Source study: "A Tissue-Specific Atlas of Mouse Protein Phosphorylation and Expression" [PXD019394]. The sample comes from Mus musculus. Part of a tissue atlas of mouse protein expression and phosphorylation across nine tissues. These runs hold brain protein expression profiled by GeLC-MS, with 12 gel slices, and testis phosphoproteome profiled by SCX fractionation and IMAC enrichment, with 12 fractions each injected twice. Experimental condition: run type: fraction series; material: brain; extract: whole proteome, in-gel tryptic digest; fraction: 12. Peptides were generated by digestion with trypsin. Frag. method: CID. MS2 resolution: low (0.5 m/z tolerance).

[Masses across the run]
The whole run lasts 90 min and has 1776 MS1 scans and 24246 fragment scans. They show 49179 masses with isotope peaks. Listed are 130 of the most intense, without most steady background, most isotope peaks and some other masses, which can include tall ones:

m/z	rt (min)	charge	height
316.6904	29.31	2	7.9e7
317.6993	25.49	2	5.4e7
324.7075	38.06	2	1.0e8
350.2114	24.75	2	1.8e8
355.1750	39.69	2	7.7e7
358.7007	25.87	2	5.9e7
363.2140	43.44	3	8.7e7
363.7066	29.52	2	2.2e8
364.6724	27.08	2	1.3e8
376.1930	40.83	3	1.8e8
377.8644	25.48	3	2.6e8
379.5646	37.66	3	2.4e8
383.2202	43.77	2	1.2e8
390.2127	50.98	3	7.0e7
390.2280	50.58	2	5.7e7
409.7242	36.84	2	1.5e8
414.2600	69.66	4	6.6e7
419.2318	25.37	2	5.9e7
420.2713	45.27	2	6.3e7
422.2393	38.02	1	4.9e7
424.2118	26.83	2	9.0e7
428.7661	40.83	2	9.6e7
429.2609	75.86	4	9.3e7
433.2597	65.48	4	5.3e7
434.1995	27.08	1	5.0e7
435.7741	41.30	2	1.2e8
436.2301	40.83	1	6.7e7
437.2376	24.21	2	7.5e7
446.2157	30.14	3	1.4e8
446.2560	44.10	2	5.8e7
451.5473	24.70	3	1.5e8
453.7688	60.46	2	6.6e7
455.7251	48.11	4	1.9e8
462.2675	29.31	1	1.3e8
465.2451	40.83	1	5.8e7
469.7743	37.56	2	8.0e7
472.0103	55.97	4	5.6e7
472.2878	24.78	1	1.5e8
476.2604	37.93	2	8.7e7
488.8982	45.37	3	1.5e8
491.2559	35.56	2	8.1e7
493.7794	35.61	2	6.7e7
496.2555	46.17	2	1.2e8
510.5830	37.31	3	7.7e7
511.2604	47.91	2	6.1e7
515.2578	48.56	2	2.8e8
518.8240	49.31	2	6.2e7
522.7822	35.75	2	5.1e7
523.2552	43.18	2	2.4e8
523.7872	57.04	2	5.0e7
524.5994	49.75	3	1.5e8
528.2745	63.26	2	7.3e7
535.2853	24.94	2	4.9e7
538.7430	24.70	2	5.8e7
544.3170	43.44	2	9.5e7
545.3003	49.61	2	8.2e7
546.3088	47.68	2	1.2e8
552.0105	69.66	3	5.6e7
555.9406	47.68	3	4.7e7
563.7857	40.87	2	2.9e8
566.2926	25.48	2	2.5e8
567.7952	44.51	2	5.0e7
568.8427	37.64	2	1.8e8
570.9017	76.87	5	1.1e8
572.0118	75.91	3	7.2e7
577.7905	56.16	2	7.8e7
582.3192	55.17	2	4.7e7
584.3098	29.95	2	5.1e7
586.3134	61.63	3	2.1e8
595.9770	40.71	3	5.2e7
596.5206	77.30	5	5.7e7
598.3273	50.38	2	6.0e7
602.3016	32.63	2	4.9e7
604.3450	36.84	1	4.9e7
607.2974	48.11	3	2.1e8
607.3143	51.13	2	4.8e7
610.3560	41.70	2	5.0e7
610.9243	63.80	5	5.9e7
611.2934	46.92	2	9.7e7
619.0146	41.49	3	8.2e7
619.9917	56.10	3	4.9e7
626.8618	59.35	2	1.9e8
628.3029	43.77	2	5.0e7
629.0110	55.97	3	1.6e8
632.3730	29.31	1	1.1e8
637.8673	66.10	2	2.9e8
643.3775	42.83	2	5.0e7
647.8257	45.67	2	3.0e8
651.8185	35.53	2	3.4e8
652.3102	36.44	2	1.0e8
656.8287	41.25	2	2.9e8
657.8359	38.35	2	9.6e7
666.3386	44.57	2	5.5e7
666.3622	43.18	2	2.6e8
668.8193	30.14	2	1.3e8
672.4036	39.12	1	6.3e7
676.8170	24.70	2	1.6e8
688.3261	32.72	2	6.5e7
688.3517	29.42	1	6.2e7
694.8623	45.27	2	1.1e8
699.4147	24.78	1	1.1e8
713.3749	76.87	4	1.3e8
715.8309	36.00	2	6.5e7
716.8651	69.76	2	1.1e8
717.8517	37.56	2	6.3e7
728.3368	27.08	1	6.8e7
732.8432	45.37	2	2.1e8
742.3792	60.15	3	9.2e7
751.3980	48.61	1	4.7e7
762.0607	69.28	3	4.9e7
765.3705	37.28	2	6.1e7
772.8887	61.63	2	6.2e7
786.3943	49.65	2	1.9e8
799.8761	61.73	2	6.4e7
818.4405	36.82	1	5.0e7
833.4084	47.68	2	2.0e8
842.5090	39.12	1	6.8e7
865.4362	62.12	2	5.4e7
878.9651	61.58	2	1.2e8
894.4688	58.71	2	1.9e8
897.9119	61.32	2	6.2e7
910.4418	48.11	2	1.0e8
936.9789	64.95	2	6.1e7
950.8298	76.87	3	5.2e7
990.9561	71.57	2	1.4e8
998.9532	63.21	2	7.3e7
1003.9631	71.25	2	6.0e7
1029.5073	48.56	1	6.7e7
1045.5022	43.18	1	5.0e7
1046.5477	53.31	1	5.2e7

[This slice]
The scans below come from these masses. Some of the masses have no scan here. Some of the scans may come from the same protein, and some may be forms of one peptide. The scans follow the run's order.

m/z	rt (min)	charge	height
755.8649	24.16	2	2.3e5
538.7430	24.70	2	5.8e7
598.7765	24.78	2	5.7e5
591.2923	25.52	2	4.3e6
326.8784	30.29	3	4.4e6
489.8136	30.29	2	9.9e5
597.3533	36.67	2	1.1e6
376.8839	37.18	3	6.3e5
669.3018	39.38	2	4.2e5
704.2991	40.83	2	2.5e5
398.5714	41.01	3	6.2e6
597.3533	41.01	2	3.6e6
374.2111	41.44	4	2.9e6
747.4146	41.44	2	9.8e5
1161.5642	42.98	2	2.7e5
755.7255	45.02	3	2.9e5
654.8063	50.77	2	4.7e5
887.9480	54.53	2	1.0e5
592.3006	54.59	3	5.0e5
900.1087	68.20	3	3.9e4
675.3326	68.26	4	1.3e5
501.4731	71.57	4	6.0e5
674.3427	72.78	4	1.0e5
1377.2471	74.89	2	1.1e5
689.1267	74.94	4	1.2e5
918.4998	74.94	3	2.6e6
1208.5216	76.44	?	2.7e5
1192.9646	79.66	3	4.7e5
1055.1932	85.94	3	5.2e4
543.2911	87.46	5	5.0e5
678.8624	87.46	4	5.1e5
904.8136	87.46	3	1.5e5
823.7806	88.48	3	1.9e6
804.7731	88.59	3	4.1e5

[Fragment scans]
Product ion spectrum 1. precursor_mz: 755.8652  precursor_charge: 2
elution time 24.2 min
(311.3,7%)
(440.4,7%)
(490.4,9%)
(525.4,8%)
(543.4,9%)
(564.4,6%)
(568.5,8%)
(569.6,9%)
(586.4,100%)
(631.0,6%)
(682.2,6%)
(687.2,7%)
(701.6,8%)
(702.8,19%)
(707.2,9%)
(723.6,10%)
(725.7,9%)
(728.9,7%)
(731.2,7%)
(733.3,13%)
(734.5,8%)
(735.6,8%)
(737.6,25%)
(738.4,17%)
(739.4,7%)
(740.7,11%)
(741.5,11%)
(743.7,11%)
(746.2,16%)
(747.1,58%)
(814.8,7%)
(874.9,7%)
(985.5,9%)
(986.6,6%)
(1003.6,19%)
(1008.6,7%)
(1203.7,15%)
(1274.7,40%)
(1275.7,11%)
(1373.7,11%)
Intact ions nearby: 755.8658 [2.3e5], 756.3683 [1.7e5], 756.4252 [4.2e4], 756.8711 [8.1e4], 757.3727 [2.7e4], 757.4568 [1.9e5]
Marked peaks: 1003.6 (y8+), 1203.7 (y10+), 1274.7 (y11+), 1373.7 (y12+), 440.4 (b8++), 1008.6 (b9+), 569.6 (b10++), 985.5 (y8-H2O+), 490.4 (b5-H2O+), 733.3 (b7-NH3+), 747.1 (prec-H2O++), 1275.7 (y11+ isotope)
Best hit: HVATVQNEEEAQR
Posterior probability: 99%
Protein: Uncharacterized protein C1orf21 homolog (Q8K207)

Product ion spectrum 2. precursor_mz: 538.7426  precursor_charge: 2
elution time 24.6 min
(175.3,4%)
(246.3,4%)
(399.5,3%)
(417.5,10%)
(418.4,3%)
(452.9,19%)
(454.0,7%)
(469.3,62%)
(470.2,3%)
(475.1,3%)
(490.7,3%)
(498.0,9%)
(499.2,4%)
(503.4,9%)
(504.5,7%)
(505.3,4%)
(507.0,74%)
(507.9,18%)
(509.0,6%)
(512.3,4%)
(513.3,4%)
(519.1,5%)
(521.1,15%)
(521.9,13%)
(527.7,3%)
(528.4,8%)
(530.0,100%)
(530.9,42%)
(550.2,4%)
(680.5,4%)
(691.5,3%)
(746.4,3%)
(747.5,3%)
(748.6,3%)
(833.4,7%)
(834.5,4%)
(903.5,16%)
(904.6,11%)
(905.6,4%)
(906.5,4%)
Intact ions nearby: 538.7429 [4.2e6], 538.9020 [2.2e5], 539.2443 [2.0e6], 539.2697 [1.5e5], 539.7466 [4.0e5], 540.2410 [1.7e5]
Marked peaks: 175.3 (y1+), 246.3 (y2+), 746.4 (y7+), 452.9 (y9++), 530.0 (prec-H2O++)
Best hit: DGGTSC(cam)VGPAR
Posterior probability: 70%
Runners-up: GADSSHTM(ox)RV (10%); other (20%)
Protein: Papilin (Papln, Q9EPX2), if the peptide is right

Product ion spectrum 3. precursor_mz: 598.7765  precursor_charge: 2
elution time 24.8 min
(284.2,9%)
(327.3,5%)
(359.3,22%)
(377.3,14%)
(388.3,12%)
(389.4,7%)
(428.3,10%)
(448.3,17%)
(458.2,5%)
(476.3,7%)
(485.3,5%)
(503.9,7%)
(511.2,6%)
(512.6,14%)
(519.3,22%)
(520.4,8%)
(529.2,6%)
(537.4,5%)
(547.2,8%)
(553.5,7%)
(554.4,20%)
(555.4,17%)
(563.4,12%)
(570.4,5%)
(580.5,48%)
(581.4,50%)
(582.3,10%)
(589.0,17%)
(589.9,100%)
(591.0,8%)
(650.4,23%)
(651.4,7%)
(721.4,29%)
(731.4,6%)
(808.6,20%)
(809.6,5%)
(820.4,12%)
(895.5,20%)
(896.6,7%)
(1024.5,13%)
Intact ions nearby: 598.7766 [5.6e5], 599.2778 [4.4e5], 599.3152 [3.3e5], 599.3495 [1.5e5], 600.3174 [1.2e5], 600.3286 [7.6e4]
Marked peaks: 377.3 (y3+), 519.3 (y5+), 650.4 (y6+), 721.4 (y7+), 808.6 (y8+), 895.5 (y9+), 1024.5 (y10+), 563.4 (y11++), 476.3 (b5+), 547.2 (b6+), 820.4 (b9+), 359.3 (y3-H2O+), 503.9 (y10-H2O++), 554.4 (y11-H2O++), 284.2 (b3-H2O+), 458.2 (b5-H2O+), 529.2 (b6-H2O+), 731.4 (b8-H2O+), 448.3 (y4+ or a5+), 589.9 (prec-H2O++), 520.4 (y5+ isotope), 651.4 (y6+ isotope), 809.6 (y8+ isotope), 896.6 (y9+ isotope)
Best hit: ATESSAMAATEK
Posterior probability: 99%
Protein: a variant or close relative of NADH dehydrogenase [ubiquinone] 1 alpha subcomplex subunit 7 (Ndufa7, Q9Z1P6)

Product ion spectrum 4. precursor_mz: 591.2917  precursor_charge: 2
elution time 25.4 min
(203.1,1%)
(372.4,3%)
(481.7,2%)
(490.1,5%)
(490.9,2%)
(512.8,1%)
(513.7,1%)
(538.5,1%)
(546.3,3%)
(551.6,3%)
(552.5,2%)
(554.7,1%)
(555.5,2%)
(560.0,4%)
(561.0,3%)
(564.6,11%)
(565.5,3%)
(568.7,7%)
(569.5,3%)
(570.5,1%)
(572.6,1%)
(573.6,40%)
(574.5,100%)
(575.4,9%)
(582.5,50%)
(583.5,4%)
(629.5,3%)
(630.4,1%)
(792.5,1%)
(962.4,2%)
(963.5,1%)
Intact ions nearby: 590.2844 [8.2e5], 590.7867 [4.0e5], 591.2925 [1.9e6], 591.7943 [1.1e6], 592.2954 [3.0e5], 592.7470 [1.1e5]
Marked peaks: nothing assigned
Best hit: unidentified

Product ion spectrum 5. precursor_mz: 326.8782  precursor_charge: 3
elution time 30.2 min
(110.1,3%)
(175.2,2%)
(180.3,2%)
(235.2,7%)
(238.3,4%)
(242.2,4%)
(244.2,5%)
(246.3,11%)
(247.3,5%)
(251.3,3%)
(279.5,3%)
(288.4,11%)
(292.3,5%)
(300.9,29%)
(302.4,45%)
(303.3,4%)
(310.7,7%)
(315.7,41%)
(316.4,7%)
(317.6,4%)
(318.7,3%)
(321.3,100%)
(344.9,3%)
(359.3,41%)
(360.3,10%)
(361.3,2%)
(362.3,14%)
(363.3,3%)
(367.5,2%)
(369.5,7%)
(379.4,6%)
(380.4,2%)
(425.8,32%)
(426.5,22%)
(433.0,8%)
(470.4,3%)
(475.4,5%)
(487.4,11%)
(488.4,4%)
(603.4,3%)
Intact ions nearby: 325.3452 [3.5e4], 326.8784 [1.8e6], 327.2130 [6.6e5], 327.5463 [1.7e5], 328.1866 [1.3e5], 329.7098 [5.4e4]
Marked peaks: 175.2 (y1+), 246.3 (y2+), 359.3 (y3+), 487.4 (y4+), 244.2 (y4++), 300.9 (y5++), 369.5 (y6++), 425.8 (y7++), 242.2 (b2+), 379.4 (b3+), 367.5 (b6++), 362.3 (b3-NH3+), 321.3 (prec-H2O+++), 110.1 (imm(H)), 360.3 (y3+ isotope), 363.3 (b3-NH3+ isotope), 488.4 (y4+ isotope)
Best hit: KIHLQIAR
Posterior probability: 99%
Protein: Polymerase (RNA) II (DNA directed) polypeptide M (Polr2m, A0A3B2WBC6)

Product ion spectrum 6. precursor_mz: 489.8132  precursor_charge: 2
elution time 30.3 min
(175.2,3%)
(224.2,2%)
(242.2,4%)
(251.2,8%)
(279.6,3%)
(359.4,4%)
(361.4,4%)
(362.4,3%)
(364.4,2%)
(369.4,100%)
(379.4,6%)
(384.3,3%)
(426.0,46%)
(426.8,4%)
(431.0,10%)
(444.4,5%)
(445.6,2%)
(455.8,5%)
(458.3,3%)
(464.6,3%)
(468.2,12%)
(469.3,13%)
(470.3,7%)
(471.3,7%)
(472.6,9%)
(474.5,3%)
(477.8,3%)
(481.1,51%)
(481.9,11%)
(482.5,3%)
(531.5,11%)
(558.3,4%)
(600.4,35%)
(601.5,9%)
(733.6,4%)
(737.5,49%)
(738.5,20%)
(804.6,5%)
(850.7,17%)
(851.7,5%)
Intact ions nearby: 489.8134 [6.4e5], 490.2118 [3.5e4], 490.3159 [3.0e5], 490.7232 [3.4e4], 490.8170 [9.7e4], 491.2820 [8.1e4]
The same neutral mass as scan 5, in a different charge state and at about the same time. The peaks in common include that scan's b2+, b3+, y1+, y3+, y6++ and y7++.
Marked peaks: 175.2 (y1+), 359.4 (y3+), 600.4 (y5+), 737.5 (y6+), 369.4 (y6++), 850.7 (y7+), 426.0 (y7++), 242.2 (b2+), 379.4 (b3+), 733.6 (b6+), 804.6 (b7+), 469.3 (y4-H2O+), 224.2 (b2-H2O+), 361.4 (b3-H2O+), 474.5 (b4-H2O+), 481.1 (prec-H2O++), 601.5 (y5+ isotope), 738.5 (y6+ isotope), 851.7 (y7+ isotope)
Best hit: KIHLQIAR
Posterior probability: 99%
Protein: Polymerase (RNA) II (DNA directed) polypeptide M (Polr2m, A0A3B2WBC6)

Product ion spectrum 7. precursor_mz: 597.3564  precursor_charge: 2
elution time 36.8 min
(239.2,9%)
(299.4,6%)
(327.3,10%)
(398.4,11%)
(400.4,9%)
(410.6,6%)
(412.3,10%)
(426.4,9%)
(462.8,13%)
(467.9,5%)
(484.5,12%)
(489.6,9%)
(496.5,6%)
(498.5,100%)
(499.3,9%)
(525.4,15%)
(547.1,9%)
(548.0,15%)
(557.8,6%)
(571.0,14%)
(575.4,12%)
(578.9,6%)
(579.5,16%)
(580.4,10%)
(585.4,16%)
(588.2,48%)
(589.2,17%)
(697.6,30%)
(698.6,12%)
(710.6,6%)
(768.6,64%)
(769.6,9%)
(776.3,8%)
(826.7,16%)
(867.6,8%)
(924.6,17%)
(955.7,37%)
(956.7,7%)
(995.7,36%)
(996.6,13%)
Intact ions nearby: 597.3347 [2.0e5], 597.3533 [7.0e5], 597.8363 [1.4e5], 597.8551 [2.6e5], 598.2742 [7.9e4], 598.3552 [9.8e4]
Marked peaks: 412.3 (y3+), 525.4 (y4+), 697.6 (y6+), 768.6 (y7+), 867.6 (y8+), 924.6 (y9+), 462.8 (y9++), 995.7 (y10+), 498.5 (y10++), 548.0 (y11++), 327.3 (b4+), 426.4 (b5+), 579.5 (y5-NH3+), 489.6 (y10-H2O++), 299.4 (a4+), 398.4 (a5+), 588.2 (prec-H2O++), 698.6 (y6+ isotope), 769.6 (y7+ isotope), 996.6 (y10+ isotope)
Best hit: VVAGVATALAH(cam)K
Posterior probability: 70%
Runners-up: other (30%)
Protein: Hemoglobin subunit beta-1 (Hbb-b1, P02088) (or a close relative), if the peptide is right

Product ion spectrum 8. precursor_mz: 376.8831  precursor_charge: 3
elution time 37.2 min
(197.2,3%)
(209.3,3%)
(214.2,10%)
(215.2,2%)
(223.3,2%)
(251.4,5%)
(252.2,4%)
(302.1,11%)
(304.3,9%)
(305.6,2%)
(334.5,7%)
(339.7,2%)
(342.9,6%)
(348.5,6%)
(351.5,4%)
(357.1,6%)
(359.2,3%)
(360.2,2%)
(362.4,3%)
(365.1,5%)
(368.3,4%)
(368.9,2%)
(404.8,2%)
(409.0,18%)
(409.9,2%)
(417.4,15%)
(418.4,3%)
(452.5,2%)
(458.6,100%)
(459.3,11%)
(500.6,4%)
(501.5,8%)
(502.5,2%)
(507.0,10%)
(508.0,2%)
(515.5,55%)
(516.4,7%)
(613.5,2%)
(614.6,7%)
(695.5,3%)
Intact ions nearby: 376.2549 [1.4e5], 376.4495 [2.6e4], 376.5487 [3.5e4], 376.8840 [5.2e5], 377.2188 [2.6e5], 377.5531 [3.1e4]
Marked peaks: 304.3 (y2+), 417.4 (y3+), 351.5 (y5++), 409.0 (y6++), 458.6 (y7++), 515.5 (y8++), 214.2 (b2+), 613.5 (b5+), 197.2 (b2-NH3+), 418.4 (y3+ isotope)
Best hit: VNVDK(cam)VLER
Posterior probability: 60%
Runners-up: VNVD(cam)KVLER (30%)
Protein: Vesicle-associated membrane protein 2 (Vamp2, P63044) (or a close relative)

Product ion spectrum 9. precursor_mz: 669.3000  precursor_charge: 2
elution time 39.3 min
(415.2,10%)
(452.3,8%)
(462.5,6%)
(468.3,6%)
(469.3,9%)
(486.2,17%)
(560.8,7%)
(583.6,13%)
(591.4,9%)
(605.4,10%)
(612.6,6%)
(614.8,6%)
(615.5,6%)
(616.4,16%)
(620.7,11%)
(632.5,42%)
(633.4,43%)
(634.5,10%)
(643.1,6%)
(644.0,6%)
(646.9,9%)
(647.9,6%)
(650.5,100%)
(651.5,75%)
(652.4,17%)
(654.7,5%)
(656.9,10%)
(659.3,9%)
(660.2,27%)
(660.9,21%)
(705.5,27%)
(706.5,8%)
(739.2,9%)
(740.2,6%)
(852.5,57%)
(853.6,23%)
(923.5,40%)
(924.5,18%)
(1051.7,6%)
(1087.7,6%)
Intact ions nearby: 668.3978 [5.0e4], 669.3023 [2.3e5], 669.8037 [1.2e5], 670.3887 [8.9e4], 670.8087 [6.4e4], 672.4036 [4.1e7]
Marked peaks: 591.4 (y5+), 705.5 (y6+), 852.5 (y7+), 923.5 (y8+), 1051.7 (y9+), 583.6 (y10++), 415.2 (b4+), 486.2 (b5+), 633.4 (b6+), 468.3 (b5-H2O+), 469.3 (b5-NH3+), 615.5 (b6-H2O+), 605.4 (a6+), 634.5 (b6+ isotope), 706.5 (y6+ isotope), 853.6 (y7+ isotope), 924.5 (y8+ isotope)
Best hit: N(deam)GNQAFNEDSLK
Posterior probability: 65%
Runners-up: NGN(deam)QAFNEDSLK (30%)
Protein: Ragulator complex protein LAMTOR2 (Lamtor2, Q9JHS3)

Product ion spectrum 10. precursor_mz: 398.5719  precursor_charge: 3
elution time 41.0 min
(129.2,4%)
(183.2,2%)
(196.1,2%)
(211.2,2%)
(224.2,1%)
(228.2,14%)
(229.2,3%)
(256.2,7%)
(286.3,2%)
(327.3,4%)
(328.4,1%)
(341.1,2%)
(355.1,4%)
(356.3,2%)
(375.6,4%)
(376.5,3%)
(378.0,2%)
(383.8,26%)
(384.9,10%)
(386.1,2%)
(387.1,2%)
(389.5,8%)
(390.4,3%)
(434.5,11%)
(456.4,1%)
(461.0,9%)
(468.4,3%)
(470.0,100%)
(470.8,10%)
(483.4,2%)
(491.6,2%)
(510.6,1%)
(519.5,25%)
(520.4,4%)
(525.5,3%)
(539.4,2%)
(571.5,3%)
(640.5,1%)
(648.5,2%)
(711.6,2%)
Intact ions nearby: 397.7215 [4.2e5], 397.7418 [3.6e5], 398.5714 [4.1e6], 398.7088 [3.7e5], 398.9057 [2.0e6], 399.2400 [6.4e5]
Marked peaks: 468.4 (y4+), 434.5 (y9++), 470.0 (y10++), 519.5 (y11++), 256.2 (b2+), 327.3 (b3+), 483.4 (b5+), 461.0 (y10-H2O++), 228.2 (a2+)
Best hit: (cam)-VVAGVATALAHK
Posterior probability: 85%
Runners-up: other (15%)
Protein: Hemoglobin subunit beta-1 (Hbb-b1, P02088) (or a close relative)

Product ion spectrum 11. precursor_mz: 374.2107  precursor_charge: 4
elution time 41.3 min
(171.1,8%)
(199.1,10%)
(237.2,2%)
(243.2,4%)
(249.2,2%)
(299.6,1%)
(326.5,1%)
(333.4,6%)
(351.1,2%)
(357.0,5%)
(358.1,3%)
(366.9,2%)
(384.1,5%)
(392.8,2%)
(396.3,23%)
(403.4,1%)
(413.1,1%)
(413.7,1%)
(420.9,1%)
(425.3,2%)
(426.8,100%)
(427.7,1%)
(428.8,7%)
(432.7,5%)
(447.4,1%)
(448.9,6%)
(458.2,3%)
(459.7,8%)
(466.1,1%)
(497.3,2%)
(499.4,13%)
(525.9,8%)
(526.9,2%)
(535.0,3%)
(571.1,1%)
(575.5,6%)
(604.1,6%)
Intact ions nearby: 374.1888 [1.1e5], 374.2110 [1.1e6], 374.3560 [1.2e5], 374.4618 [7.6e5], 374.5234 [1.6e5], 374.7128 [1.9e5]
Marked peaks: 448.9 (y7++), 499.4 (y8++), 535.0 (y9++), 199.1 (b2+), 459.7 (y13-H2O+++), 171.1 (a2+), 426.8 (y12-H2O+++ or b10++)
Best hit: VVAGVATALAH(cam)KYH
Posterior probability: 35%
Runners-up: VVAGVATALAHKYH(cam) (30%); VVAGVATALAHK(cam)YH (5%); other (30%)
Protein: Hemoglobin subunit beta-1 (Hbb-b1, P02088) (or a close relative), if the peptide is right

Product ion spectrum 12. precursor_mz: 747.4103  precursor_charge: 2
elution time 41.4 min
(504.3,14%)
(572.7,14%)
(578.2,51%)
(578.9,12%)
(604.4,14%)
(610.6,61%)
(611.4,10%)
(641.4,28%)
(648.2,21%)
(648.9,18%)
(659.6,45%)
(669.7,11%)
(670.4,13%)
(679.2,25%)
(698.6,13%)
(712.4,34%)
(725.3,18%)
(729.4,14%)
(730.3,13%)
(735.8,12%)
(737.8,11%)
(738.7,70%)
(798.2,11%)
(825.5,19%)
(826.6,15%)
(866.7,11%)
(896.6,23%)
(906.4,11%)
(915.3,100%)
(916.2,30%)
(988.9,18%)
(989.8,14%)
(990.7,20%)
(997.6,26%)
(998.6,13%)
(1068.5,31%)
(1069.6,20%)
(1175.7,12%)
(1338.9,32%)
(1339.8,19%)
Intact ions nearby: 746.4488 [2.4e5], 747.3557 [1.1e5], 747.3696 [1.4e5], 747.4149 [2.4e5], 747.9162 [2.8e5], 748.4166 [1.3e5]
Marked peaks: 504.3 (y3+), 641.4 (y4+), 712.4 (y5+), 825.5 (y6+), 896.6 (y7+), 997.6 (y8+), 1068.5 (y9+), 990.7 (b11+), 1175.7 (b12+), 1338.9 (b13+), 738.7 (prec-H2O++), 998.6 (y8+ isotope), 1069.6 (y9+ isotope), 1339.8 (b13+ isotope)
Best hit: VVAGVATALAHK(cam)YH
Posterior probability: 75%
Runners-up: VVAGVATALAH(cam)KYH (10%); VVAGVATALAHKYH(cam) (5%)
Protein: Hemoglobin subunit beta-1 (Hbb-b1, P02088) (or a close relative)

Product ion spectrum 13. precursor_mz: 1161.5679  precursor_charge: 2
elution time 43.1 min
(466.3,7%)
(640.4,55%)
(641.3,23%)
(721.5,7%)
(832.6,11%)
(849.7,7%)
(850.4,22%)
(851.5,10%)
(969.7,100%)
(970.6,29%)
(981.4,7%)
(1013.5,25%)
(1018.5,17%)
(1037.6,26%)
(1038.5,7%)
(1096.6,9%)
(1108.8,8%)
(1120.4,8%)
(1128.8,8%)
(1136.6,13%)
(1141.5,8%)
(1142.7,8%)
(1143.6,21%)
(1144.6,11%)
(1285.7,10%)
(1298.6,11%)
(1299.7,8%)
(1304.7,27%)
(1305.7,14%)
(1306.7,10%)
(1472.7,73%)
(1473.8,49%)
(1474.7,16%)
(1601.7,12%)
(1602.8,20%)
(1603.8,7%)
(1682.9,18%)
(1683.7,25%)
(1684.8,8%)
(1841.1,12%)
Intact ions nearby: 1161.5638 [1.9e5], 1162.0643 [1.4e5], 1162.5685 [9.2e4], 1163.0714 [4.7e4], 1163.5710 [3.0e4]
Marked peaks: 640.4 (y5+), 1037.6 (y10+), 1136.6 (y11+), 1304.7 (y13+), 1472.7 (y15+), 1601.7 (y16+), 1841.1 (y19+), 969.7 (y20++), 1013.5 (y21++), 721.5 (b8+), 850.4 (b9+), 1018.5 (b11+), 1285.7 (b14+), 1682.9 (b19+), 641.3 (y5+ isotope), 851.5 (b9+ isotope), 1038.5 (y10+ isotope), 1305.7 (y13+ isotope), 1473.8 (y15+ isotope)
Best hit: APESPPAAEPAPAVGPAGDPC(pam)PPR
Posterior probability: 35%
Runners-up: other (65%)
Protein: Polymerase (RNA) II (DNA directed) polypeptide M (Polr2m, A0A3B2WBC6), if the peptide is right

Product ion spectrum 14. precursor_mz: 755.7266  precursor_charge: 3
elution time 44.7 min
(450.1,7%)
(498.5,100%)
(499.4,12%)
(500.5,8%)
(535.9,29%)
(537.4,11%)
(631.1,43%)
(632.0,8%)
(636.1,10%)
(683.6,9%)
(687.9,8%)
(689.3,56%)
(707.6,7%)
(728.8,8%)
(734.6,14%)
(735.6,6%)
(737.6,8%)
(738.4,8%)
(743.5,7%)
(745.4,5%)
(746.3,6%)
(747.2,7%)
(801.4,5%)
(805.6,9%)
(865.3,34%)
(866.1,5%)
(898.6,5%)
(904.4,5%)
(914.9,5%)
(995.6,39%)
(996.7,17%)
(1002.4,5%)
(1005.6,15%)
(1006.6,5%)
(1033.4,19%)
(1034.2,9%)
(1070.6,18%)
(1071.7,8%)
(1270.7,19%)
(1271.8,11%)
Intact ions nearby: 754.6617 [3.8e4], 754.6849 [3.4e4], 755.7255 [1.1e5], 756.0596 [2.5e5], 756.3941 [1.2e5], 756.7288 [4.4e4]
Marked peaks: 801.4 (y7+), 898.6 (y8+), 995.6 (y9+), 498.5 (y9++), 631.1 (y12++), 687.9 (y14++), 865.3 (y18++), 1033.4 (y22++), 537.4 (b6+), 1005.6 (b12+), 1270.7 (b15+), 636.1 (b15++), 743.5 (y15-H2O++), 996.7 (y9+ isotope), 1006.6 (b12+ isotope), 1271.8 (b15+ isotope)
Best hit: TVPPAAPAGEGGPPAPPPNLTSNR
Posterior probability: 90%
Protein: Vesicle-associated membrane protein 2 (Vamp2, P63044)

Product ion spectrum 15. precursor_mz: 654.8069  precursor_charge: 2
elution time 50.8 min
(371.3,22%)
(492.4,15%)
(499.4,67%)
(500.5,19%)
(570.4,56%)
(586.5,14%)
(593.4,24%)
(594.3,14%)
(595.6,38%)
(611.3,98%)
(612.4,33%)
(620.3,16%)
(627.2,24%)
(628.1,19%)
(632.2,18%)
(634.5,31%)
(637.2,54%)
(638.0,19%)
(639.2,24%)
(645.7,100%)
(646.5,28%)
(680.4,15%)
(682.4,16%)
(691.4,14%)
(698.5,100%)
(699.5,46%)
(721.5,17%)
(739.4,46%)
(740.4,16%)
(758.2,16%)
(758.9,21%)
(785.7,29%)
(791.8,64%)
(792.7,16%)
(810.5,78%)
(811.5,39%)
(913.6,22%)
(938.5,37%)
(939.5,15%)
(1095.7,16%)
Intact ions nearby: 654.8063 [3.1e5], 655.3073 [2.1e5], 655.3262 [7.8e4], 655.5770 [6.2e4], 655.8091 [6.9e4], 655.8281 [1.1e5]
Marked peaks: 611.3 (y5+), 682.4 (y6+), 739.4 (y7+), 810.5 (y8+), 938.5 (y9+), 371.3 (b4+), 499.4 (b5+), 570.4 (b6+), 698.5 (b8+), 913.6 (b10+), 593.4 (y5-H2O+), 680.4 (b8-H2O+), 645.7 (prec-H2O++), 500.5 (b5+ isotope), 612.4 (y5+ isotope), 699.5 (b8+ isotope), 740.4 (y7+ isotope), 811.5 (y8+ isotope), 939.5 (y9+ isotope)
Best hit: ADALQAGASQFET
Posterior probability: 99%
Protein: Vesicle-associated membrane protein 2 (Vamp2, P63044) (or a close relative)

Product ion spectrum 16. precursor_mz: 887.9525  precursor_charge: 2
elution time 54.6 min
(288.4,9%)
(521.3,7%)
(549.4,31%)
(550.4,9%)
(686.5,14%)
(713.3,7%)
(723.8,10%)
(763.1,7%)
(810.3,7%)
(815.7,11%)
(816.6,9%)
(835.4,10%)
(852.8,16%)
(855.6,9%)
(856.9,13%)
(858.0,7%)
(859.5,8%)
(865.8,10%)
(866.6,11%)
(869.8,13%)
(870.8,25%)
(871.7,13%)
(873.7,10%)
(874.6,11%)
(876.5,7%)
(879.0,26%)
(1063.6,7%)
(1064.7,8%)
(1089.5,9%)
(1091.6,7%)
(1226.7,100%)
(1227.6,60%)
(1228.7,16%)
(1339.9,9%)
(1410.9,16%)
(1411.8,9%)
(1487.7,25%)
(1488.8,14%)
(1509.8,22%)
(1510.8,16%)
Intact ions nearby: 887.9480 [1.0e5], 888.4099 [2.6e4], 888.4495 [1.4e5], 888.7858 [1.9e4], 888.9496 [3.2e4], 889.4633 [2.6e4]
Marked peaks: 288.4 (y2+), 686.5 (y5+), 815.7 (y6+), 1226.7 (y10+), 1339.9 (y11+), 1410.9 (y12+), 1509.8 (y13+), 549.4 (b5+), 1089.5 (b10+), 1487.7 (b13+), 521.3 (a5+), 879.0 (prec-H2O++), 550.4 (b5+ isotope), 1227.6 (y10+ isotope), 1411.8 (y12+ isotope), 1488.8 (b13+ isotope), 1510.8 (y13+ isotope)
Best hit: HQVALPGQEEPWDIR
Posterior probability: 90%
Protein: Ubiquitin-related modifier 1 (Urm1, Q9D2P4)

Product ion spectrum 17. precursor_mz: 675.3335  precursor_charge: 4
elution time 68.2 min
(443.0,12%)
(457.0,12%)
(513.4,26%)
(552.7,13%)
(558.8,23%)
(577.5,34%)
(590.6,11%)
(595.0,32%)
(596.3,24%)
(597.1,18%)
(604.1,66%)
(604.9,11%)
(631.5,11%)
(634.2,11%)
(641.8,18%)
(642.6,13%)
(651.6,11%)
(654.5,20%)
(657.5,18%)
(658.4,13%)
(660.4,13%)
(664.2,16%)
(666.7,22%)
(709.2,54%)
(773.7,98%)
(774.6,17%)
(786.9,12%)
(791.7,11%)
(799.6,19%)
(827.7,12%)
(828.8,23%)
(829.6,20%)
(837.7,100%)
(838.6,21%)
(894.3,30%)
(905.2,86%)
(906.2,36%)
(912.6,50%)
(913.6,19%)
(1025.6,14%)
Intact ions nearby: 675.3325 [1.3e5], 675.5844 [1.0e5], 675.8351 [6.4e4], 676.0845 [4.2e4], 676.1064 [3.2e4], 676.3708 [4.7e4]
Marked peaks: 595.0 (y10++), 651.6 (y11++), 709.2 (y12++), 773.7 (y13++), 837.7 (y14++), 558.8 (y14+++), 894.3 (y15++), 634.2 (y16+++), 827.7 (y20+++), 912.6 (b7+), 457.0 (b7++), 1025.6 (b8+), 513.4 (b8++), 577.5 (b9++), 641.8 (b10++), 913.6 (b7+ isotope)
Best hit: AFQHWEIIQEDILDNVNDKNEK
Posterior probability: 90%
Protein: Neurotensin/neuromedin N (Nts, Q9D3P9)

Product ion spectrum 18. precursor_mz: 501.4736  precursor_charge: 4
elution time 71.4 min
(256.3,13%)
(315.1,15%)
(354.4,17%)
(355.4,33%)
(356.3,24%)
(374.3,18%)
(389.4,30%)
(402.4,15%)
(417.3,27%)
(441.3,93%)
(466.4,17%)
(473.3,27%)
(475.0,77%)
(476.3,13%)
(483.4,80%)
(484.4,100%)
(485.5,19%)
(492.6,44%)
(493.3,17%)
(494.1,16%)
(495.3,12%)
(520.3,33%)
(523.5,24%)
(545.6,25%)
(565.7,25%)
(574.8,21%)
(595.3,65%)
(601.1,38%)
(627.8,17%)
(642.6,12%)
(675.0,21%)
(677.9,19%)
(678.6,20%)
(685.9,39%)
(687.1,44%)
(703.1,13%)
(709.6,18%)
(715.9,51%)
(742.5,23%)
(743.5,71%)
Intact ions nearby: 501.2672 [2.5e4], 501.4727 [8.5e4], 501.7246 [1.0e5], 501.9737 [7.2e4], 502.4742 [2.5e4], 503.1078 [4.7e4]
Marked peaks: nothing assigned
Best hit: unknown

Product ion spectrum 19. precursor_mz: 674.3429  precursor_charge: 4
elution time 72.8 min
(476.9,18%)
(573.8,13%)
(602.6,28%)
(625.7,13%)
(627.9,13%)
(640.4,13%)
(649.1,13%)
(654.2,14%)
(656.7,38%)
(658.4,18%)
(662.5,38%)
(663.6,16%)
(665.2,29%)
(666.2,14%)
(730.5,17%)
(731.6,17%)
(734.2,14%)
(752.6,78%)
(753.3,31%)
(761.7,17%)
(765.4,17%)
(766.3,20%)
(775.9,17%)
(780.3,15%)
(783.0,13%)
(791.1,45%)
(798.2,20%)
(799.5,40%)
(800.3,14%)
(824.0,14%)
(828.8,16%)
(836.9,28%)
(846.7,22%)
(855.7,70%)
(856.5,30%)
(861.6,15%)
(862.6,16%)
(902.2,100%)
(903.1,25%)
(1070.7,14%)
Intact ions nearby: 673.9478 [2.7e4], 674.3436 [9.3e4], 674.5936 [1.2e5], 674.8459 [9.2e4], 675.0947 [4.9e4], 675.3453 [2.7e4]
Marked peaks: nothing assigned
Best hit: no confident match

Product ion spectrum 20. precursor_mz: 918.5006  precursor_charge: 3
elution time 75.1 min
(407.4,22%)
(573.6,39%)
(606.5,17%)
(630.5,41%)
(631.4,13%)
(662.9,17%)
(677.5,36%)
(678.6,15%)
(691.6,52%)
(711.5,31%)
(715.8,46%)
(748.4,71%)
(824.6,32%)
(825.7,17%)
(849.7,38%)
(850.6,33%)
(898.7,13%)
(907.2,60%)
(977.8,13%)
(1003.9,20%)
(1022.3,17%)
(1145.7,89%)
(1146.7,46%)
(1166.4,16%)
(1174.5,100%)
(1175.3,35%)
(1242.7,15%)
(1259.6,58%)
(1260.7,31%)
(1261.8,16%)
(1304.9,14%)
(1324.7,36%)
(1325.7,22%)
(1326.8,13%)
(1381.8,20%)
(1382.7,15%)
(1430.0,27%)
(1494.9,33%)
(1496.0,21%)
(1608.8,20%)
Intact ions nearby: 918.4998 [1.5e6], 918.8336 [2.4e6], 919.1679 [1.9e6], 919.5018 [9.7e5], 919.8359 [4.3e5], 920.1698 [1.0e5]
Marked peaks: 407.4 (y3+), 677.5 (y6+), 849.7 (y8+), 977.8 (y9+), 1145.7 (y11+), 573.6 (y11++), 1259.6 (y12+), 630.5 (y12++), 1430.0 (y14+), 715.8 (y14++), 1022.3 (y20++), 711.5 (b8+), 824.6 (b9+), 606.5 (b13++), 1324.7 (b14+), 662.9 (b14++), 1381.8 (b15+), 691.6 (b15++), 1494.9 (b16+), 1608.8 (b17+), 1003.9 (b21++), 1174.5 (b25++), 1242.7 (y12-NH3+), 748.4 (y7+ or b16++), 678.6 (y6+ isotope), 825.7 (b9+ isotope), 1146.7 (y11+ isotope), 1260.7 (y12+ isotope), 1325.7 (b14+ isotope), 1382.7 (b15+ isotope), 1496.0 (b16+ isotope)
Best hit: VPAATSAIITNDGIGINPAQTAGNVFLK
Posterior probability: 90%
Protein: Ubiquitin-fold modifier 1 (Ufm1, P61961)

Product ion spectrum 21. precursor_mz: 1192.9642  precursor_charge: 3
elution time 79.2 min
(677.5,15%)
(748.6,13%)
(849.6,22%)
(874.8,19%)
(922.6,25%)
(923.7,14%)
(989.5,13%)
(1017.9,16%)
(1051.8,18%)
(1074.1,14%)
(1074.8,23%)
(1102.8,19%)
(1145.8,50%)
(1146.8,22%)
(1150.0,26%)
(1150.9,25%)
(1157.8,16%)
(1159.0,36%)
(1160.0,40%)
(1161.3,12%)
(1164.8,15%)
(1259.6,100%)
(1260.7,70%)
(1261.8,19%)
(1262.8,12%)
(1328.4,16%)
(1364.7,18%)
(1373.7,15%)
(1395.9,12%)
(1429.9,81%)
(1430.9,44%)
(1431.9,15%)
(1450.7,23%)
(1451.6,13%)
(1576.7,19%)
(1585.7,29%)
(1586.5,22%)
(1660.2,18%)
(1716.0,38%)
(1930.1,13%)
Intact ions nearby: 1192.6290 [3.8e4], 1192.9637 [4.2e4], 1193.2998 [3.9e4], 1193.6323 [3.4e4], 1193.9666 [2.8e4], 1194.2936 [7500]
Marked peaks: 677.5 (y6+), 748.6 (y7+), 849.6 (y8+), 1145.8 (y11+), 1260.7 (y12+), 1328.4 (y27++), 922.6 (b8+), 874.8 (b17++), 1017.9 (b20++), 1074.1 (b21++), 1102.8 (b22++), 1159.0 (b23++), 1364.7 (b27++), 1450.7 (b29++), 1716.0 (y17+ or b34++), 923.7 (b8+ isotope), 1146.8 (y11+ isotope), 1261.8 (y12+ isotope)
Best hit: FAAEEFKVPAATSAIITNDGIGIN(deam)PAQTAGNVFLK
Posterior probability: 25%
Runners-up: FAAEEFKVPAATSAIITNDGIGINPAQTAGNVFLK picked at isotope +1 (20%); FAAEEFKVPAATSAIITN(deam)DGIGINPAQTAGNVFLK (15%); other (40%)
Protein: Ubiquitin-fold modifier 1 (Ufm1, P61961), if the peptide is right

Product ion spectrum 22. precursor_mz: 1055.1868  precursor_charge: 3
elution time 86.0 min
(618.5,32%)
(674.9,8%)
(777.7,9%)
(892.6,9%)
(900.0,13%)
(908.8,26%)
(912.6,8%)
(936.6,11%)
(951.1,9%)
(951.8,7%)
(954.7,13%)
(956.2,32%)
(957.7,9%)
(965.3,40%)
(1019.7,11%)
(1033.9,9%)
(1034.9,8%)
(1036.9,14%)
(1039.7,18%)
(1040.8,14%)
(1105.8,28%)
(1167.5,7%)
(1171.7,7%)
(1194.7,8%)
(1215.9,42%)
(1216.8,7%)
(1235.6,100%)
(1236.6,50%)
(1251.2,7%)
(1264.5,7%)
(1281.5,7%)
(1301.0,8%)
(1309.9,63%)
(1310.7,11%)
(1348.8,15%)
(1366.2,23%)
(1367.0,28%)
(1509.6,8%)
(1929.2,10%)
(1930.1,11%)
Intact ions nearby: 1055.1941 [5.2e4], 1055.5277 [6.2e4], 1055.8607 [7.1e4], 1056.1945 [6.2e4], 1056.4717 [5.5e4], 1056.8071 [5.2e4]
Marked peaks: 777.7 (y6+), 892.6 (y7+), 1039.7 (y8+), 1235.6 (y10+), 618.5 (y10++), 1348.8 (y11+), 674.9 (y11++), 1105.8 (y19++), 1215.9 (y21++), 1281.5 (y22++), 1309.9 (y23++), 1366.2 (y24++), 954.7 (b9+), 908.8 (b17++), 1929.2 (b18+), 965.3 (b18++), 1251.2 (b23++), 1509.6 (b27++), 1301.0 (y23-H2O++), 936.6 (b9-H2O+), 1171.7 (b11-NH3+), 956.2 (b18-H2O++), 1040.8 (y8+ isotope), 1236.6 (y10+ isotope), 1930.1 (b18+ isotope)
Best hit: FDGILGMGYPHISVN(deam)NVLPVFDNLM(ox)QQK
Posterior probability: 45%
Runners-up: FDGILGMGYPHISVNN(deam)VLPVFDNLM(ox)QQK (40%); other (15%)
Protein: Cathepsin D (Ctsd, P18242)

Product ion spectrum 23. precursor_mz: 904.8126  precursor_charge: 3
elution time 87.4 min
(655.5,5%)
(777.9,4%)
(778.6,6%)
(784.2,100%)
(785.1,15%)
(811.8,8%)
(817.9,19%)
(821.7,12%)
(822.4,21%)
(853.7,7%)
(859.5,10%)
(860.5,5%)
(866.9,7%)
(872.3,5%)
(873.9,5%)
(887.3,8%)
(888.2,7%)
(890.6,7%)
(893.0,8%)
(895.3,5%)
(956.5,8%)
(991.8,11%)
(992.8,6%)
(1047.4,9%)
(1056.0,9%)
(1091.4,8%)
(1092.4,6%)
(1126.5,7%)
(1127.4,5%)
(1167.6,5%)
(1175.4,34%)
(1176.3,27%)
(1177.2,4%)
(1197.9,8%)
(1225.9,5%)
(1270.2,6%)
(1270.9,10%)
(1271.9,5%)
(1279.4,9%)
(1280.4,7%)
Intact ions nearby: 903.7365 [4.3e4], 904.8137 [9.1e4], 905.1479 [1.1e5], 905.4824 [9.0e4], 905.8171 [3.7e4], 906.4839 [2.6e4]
Marked peaks: 1167.6 (y11+), 991.8 (y19++), 1091.4 (y21++), 1175.4 (y23++), 784.2 (y23+++), 1225.9 (y24++), 817.9 (y24+++), 887.3 (b18++), 1197.9 (b24++), 1279.4 (b25++), 822.4 (y7-NH3+), 1056.0 (y20++ or b22-H2O++)
Best hit: DFTPAAQAAFQKVVAGVATALAHKYH
Posterior probability: 99%
Protein: Hemoglobin subunit beta-1 (Hbb-b1, P02088) (or a close relative)

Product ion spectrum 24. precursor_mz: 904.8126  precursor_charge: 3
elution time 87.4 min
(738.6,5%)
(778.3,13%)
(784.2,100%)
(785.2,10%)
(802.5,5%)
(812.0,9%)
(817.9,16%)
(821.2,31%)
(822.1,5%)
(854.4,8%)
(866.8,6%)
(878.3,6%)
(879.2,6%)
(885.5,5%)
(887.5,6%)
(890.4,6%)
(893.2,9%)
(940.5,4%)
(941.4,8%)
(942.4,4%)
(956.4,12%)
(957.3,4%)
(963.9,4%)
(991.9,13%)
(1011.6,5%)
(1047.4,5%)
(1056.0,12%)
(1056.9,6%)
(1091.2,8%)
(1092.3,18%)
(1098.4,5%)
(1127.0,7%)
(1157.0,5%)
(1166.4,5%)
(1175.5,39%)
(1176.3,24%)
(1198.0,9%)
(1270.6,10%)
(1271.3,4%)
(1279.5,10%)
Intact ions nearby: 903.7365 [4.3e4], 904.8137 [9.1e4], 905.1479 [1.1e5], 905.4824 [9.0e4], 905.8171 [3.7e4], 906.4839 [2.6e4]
Same precursor as scan 23 and at about the same time. Shared peaks include that scan's b24++, b25++, y19++, y21++, y23++ and y23+++.
Marked peaks: 940.5 (y8+), 1011.6 (y9+), 956.4 (y18++), 991.9 (y19++), 1091.2 (y21++), 1175.5 (y23++), 784.2 (y23+++), 1198.0 (b24++), 1279.5 (b25++), 1056.0 (y20++ or b22-H2O++)
Best hit: DFTPAAQAAFQKVVAGVATALAHKYH
Posterior probability: 90%
Protein: Hemoglobin subunit beta-1 (Hbb-b1, P02088) (or a close relative)

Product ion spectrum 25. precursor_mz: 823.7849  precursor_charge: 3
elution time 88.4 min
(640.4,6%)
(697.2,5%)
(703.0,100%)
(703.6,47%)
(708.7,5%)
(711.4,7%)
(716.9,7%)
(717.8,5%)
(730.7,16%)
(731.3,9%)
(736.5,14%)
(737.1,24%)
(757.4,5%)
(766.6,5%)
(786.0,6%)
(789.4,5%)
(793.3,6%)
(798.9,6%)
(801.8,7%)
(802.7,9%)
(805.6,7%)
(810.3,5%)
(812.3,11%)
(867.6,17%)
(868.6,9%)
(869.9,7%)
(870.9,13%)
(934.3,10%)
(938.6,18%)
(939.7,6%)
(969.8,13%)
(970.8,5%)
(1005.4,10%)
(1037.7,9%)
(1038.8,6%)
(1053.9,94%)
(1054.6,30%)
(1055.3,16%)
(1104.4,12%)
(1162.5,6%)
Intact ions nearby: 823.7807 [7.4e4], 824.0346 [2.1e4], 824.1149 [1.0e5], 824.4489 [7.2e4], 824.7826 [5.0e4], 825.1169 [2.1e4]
Compared with scan 23, the neutral mass is about 243.08 Da lighter. Moved by the same mass, divided by the ion's charge: scan 23's y21++ to 969.8 (y19++ here), y23++ to 1053.9 (y21++ here), y23+++ to 703.0 (y21+++ here), y24++ to 1104.4 (y22++ here), y24+++ to 736.5 (y22+++ here).
Marked peaks: 640.4 (y6+), 711.4 (y7+), 867.6 (y9+), 938.6 (y10+), 1037.7 (y11+), 934.3 (y18++), 969.8 (y19++), 1005.4 (y20++), 1053.9 (y21++), 703.0 (y21+++), 1104.4 (y22++), 736.5 (y22+++), 731.3 (b7+), 766.6 (b14++), 868.6 (y9+ isotope), 939.7 (y10+ isotope), 1038.8 (y11+ isotope)
Best hit: DFTPAAQAAFQK(cam)VVAGVATALAHK
Posterior probability: 70%
Runners-up: other (30%)
Protein: Hemoglobin subunit beta-1 (Hbb-b1, P02088) (or a close relative), if the peptide is right

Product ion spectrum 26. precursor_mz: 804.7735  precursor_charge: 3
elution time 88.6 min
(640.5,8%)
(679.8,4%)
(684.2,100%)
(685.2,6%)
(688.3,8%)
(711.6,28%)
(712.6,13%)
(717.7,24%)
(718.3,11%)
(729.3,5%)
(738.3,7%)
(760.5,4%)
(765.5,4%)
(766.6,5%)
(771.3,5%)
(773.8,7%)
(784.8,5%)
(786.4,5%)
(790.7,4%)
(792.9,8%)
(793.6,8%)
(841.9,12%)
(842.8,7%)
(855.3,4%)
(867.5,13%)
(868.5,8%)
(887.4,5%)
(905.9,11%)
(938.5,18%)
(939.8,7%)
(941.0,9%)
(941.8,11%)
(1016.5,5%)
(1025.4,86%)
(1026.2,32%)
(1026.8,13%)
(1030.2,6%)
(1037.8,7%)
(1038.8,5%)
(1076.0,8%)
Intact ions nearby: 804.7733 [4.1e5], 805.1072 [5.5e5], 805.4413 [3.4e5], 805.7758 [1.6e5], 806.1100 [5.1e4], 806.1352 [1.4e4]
Compared with scan 23, this peptide measures about 300.12 Da lighter. Shifted by that mass, divided by the ion's charge: scan 23's y11+ to 867.5 (y9+ here), y19++ to 841.9 (y17++ here), y21++ to 941.0 (y19++ here), y23++ to 1025.4 (y21++ here), y23+++ to 684.2 (y21+++ here).
Marked peaks: 640.5 (y6+), 867.5 (y9+), 938.5 (y10+), 1037.8 (y11+), 841.9 (y17++), 905.9 (y18++), 941.0 (y19++), 1025.4 (y21++), 684.2 (y21+++), 1076.0 (y22++), 717.7 (y22+++), 711.6 (y7+ or y22-H2O+++), 868.5 (y9+ isotope), 1038.8 (y11+ isotope)
Best hit: DFTPAAQAAFQKVVAGVATALAHK
Posterior probability: 90%
Protein: Hemoglobin subunit beta-1 (Hbb-b1, P02088) (or a close relative)

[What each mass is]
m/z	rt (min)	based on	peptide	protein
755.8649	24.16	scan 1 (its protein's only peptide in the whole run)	HVATVQNEEEAQR	Uncharacterized protein C1orf21 homolog (Q8K207) (rests on one peptide)
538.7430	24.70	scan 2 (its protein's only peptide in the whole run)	DGGTSC(cam)VGPAR (uncertain)	Papln, if the peptide is right (rests on one peptide)
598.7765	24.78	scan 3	ATESSAMAATEK	a variant or close relative of Ndufa7
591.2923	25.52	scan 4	unassigned	-
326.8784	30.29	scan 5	KIHLQIAR	Polr2m
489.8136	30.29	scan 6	KIHLQIAR	Polr2m
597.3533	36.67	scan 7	VVAGVATALAH(cam)K (uncertain)	Hbb-b1 (or a close relative), if the peptide is right
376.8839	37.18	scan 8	VNVDK(cam)VLER (site uncertain)	Vamp2 (or a close relative)
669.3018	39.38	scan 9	N(deam)GNQAFNEDSLK (site uncertain)	Lamtor2
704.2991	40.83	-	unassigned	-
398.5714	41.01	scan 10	(cam)-VVAGVATALAHK	Hbb-b1 (or a close relative)
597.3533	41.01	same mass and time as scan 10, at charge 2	(cam)-VVAGVATALAHK	Hbb-b1 (or a close relative)
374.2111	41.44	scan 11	VVAGVATALAH(cam)KYH (only a guess)	Hbb-b1 (or a close relative), if the peptide is right
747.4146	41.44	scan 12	VVAGVATALAHK(cam)YH (site uncertain)	Hbb-b1 (or a close relative)
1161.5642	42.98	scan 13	APESPPAAEPAPAVGPAGDPC(pam)PPR (only a guess)	Polr2m, if the peptide is right
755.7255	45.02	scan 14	TVPPAAPAGEGGPPAPPPNLTSNR	Vamp2
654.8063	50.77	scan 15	ADALQAGASQFET	Vamp2 (or a close relative)
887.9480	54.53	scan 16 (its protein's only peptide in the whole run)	HQVALPGQEEPWDIR	Urm1 (rests on one peptide)
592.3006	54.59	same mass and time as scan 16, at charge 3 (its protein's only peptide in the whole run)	HQVALPGQEEPWDIR	Urm1 (rests on one peptide)
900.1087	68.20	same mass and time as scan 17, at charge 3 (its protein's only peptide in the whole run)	AFQHWEIIQEDILDNVNDKNEK	Nts (rests on one peptide)
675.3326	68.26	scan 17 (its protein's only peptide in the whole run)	AFQHWEIIQEDILDNVNDKNEK	Nts (rests on one peptide)
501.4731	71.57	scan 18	unassigned	-
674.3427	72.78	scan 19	unassigned	-
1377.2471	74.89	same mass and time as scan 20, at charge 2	VPAATSAIITNDGIGINPAQTAGNVFLK	Ufm1
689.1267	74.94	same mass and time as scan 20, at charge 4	VPAATSAIITNDGIGINPAQTAGNVFLK	Ufm1
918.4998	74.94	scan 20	VPAATSAIITNDGIGINPAQTAGNVFLK	Ufm1
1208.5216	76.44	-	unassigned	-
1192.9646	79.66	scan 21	FAAEEFKVPAATSAIITNDGIGIN(deam)PAQTAGNVFLK (only a guess)	Ufm1, if the peptide is right
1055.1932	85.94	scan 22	FDGILGMGYPHISVN(deam)NVLPVFDNLM(ox)QQK (site uncertain)	Ctsd
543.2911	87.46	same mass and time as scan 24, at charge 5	DFTPAAQAAFQKVVAGVATALAHKYH	Hbb-b1 (or a close relative)
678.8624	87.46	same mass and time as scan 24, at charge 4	DFTPAAQAAFQKVVAGVATALAHKYH	Hbb-b1 (or a close relative)
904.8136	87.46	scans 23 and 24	DFTPAAQAAFQKVVAGVATALAHKYH	Hbb-b1 (or a close relative)
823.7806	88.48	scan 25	DFTPAAQAAFQK(cam)VVAGVATALAHK (uncertain)	Hbb-b1 (or a close relative), if the peptide is right
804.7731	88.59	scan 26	DFTPAAQAAFQKVVAGVATALAHK	Hbb-b1 (or a close relative)

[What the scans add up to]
- Scans 8, 14 and 15: 3 peptides of Vesicle-associated membrane protein 2 (Vamp2, P63044). These scans cover residues 7-30, 48-56 and 67-79 of its 116 residues. 2 of the peptides could also come from a close relative.
- Scans 10, 12, 23, 24 and 26: 4 peptides of Hemoglobin subunit beta-1 (Hbb-b1, P02088). These scans cover residues 122-147 of its 147 residues. Each could also come from a close relative. Scans 7, 11 and 25 may belong here too.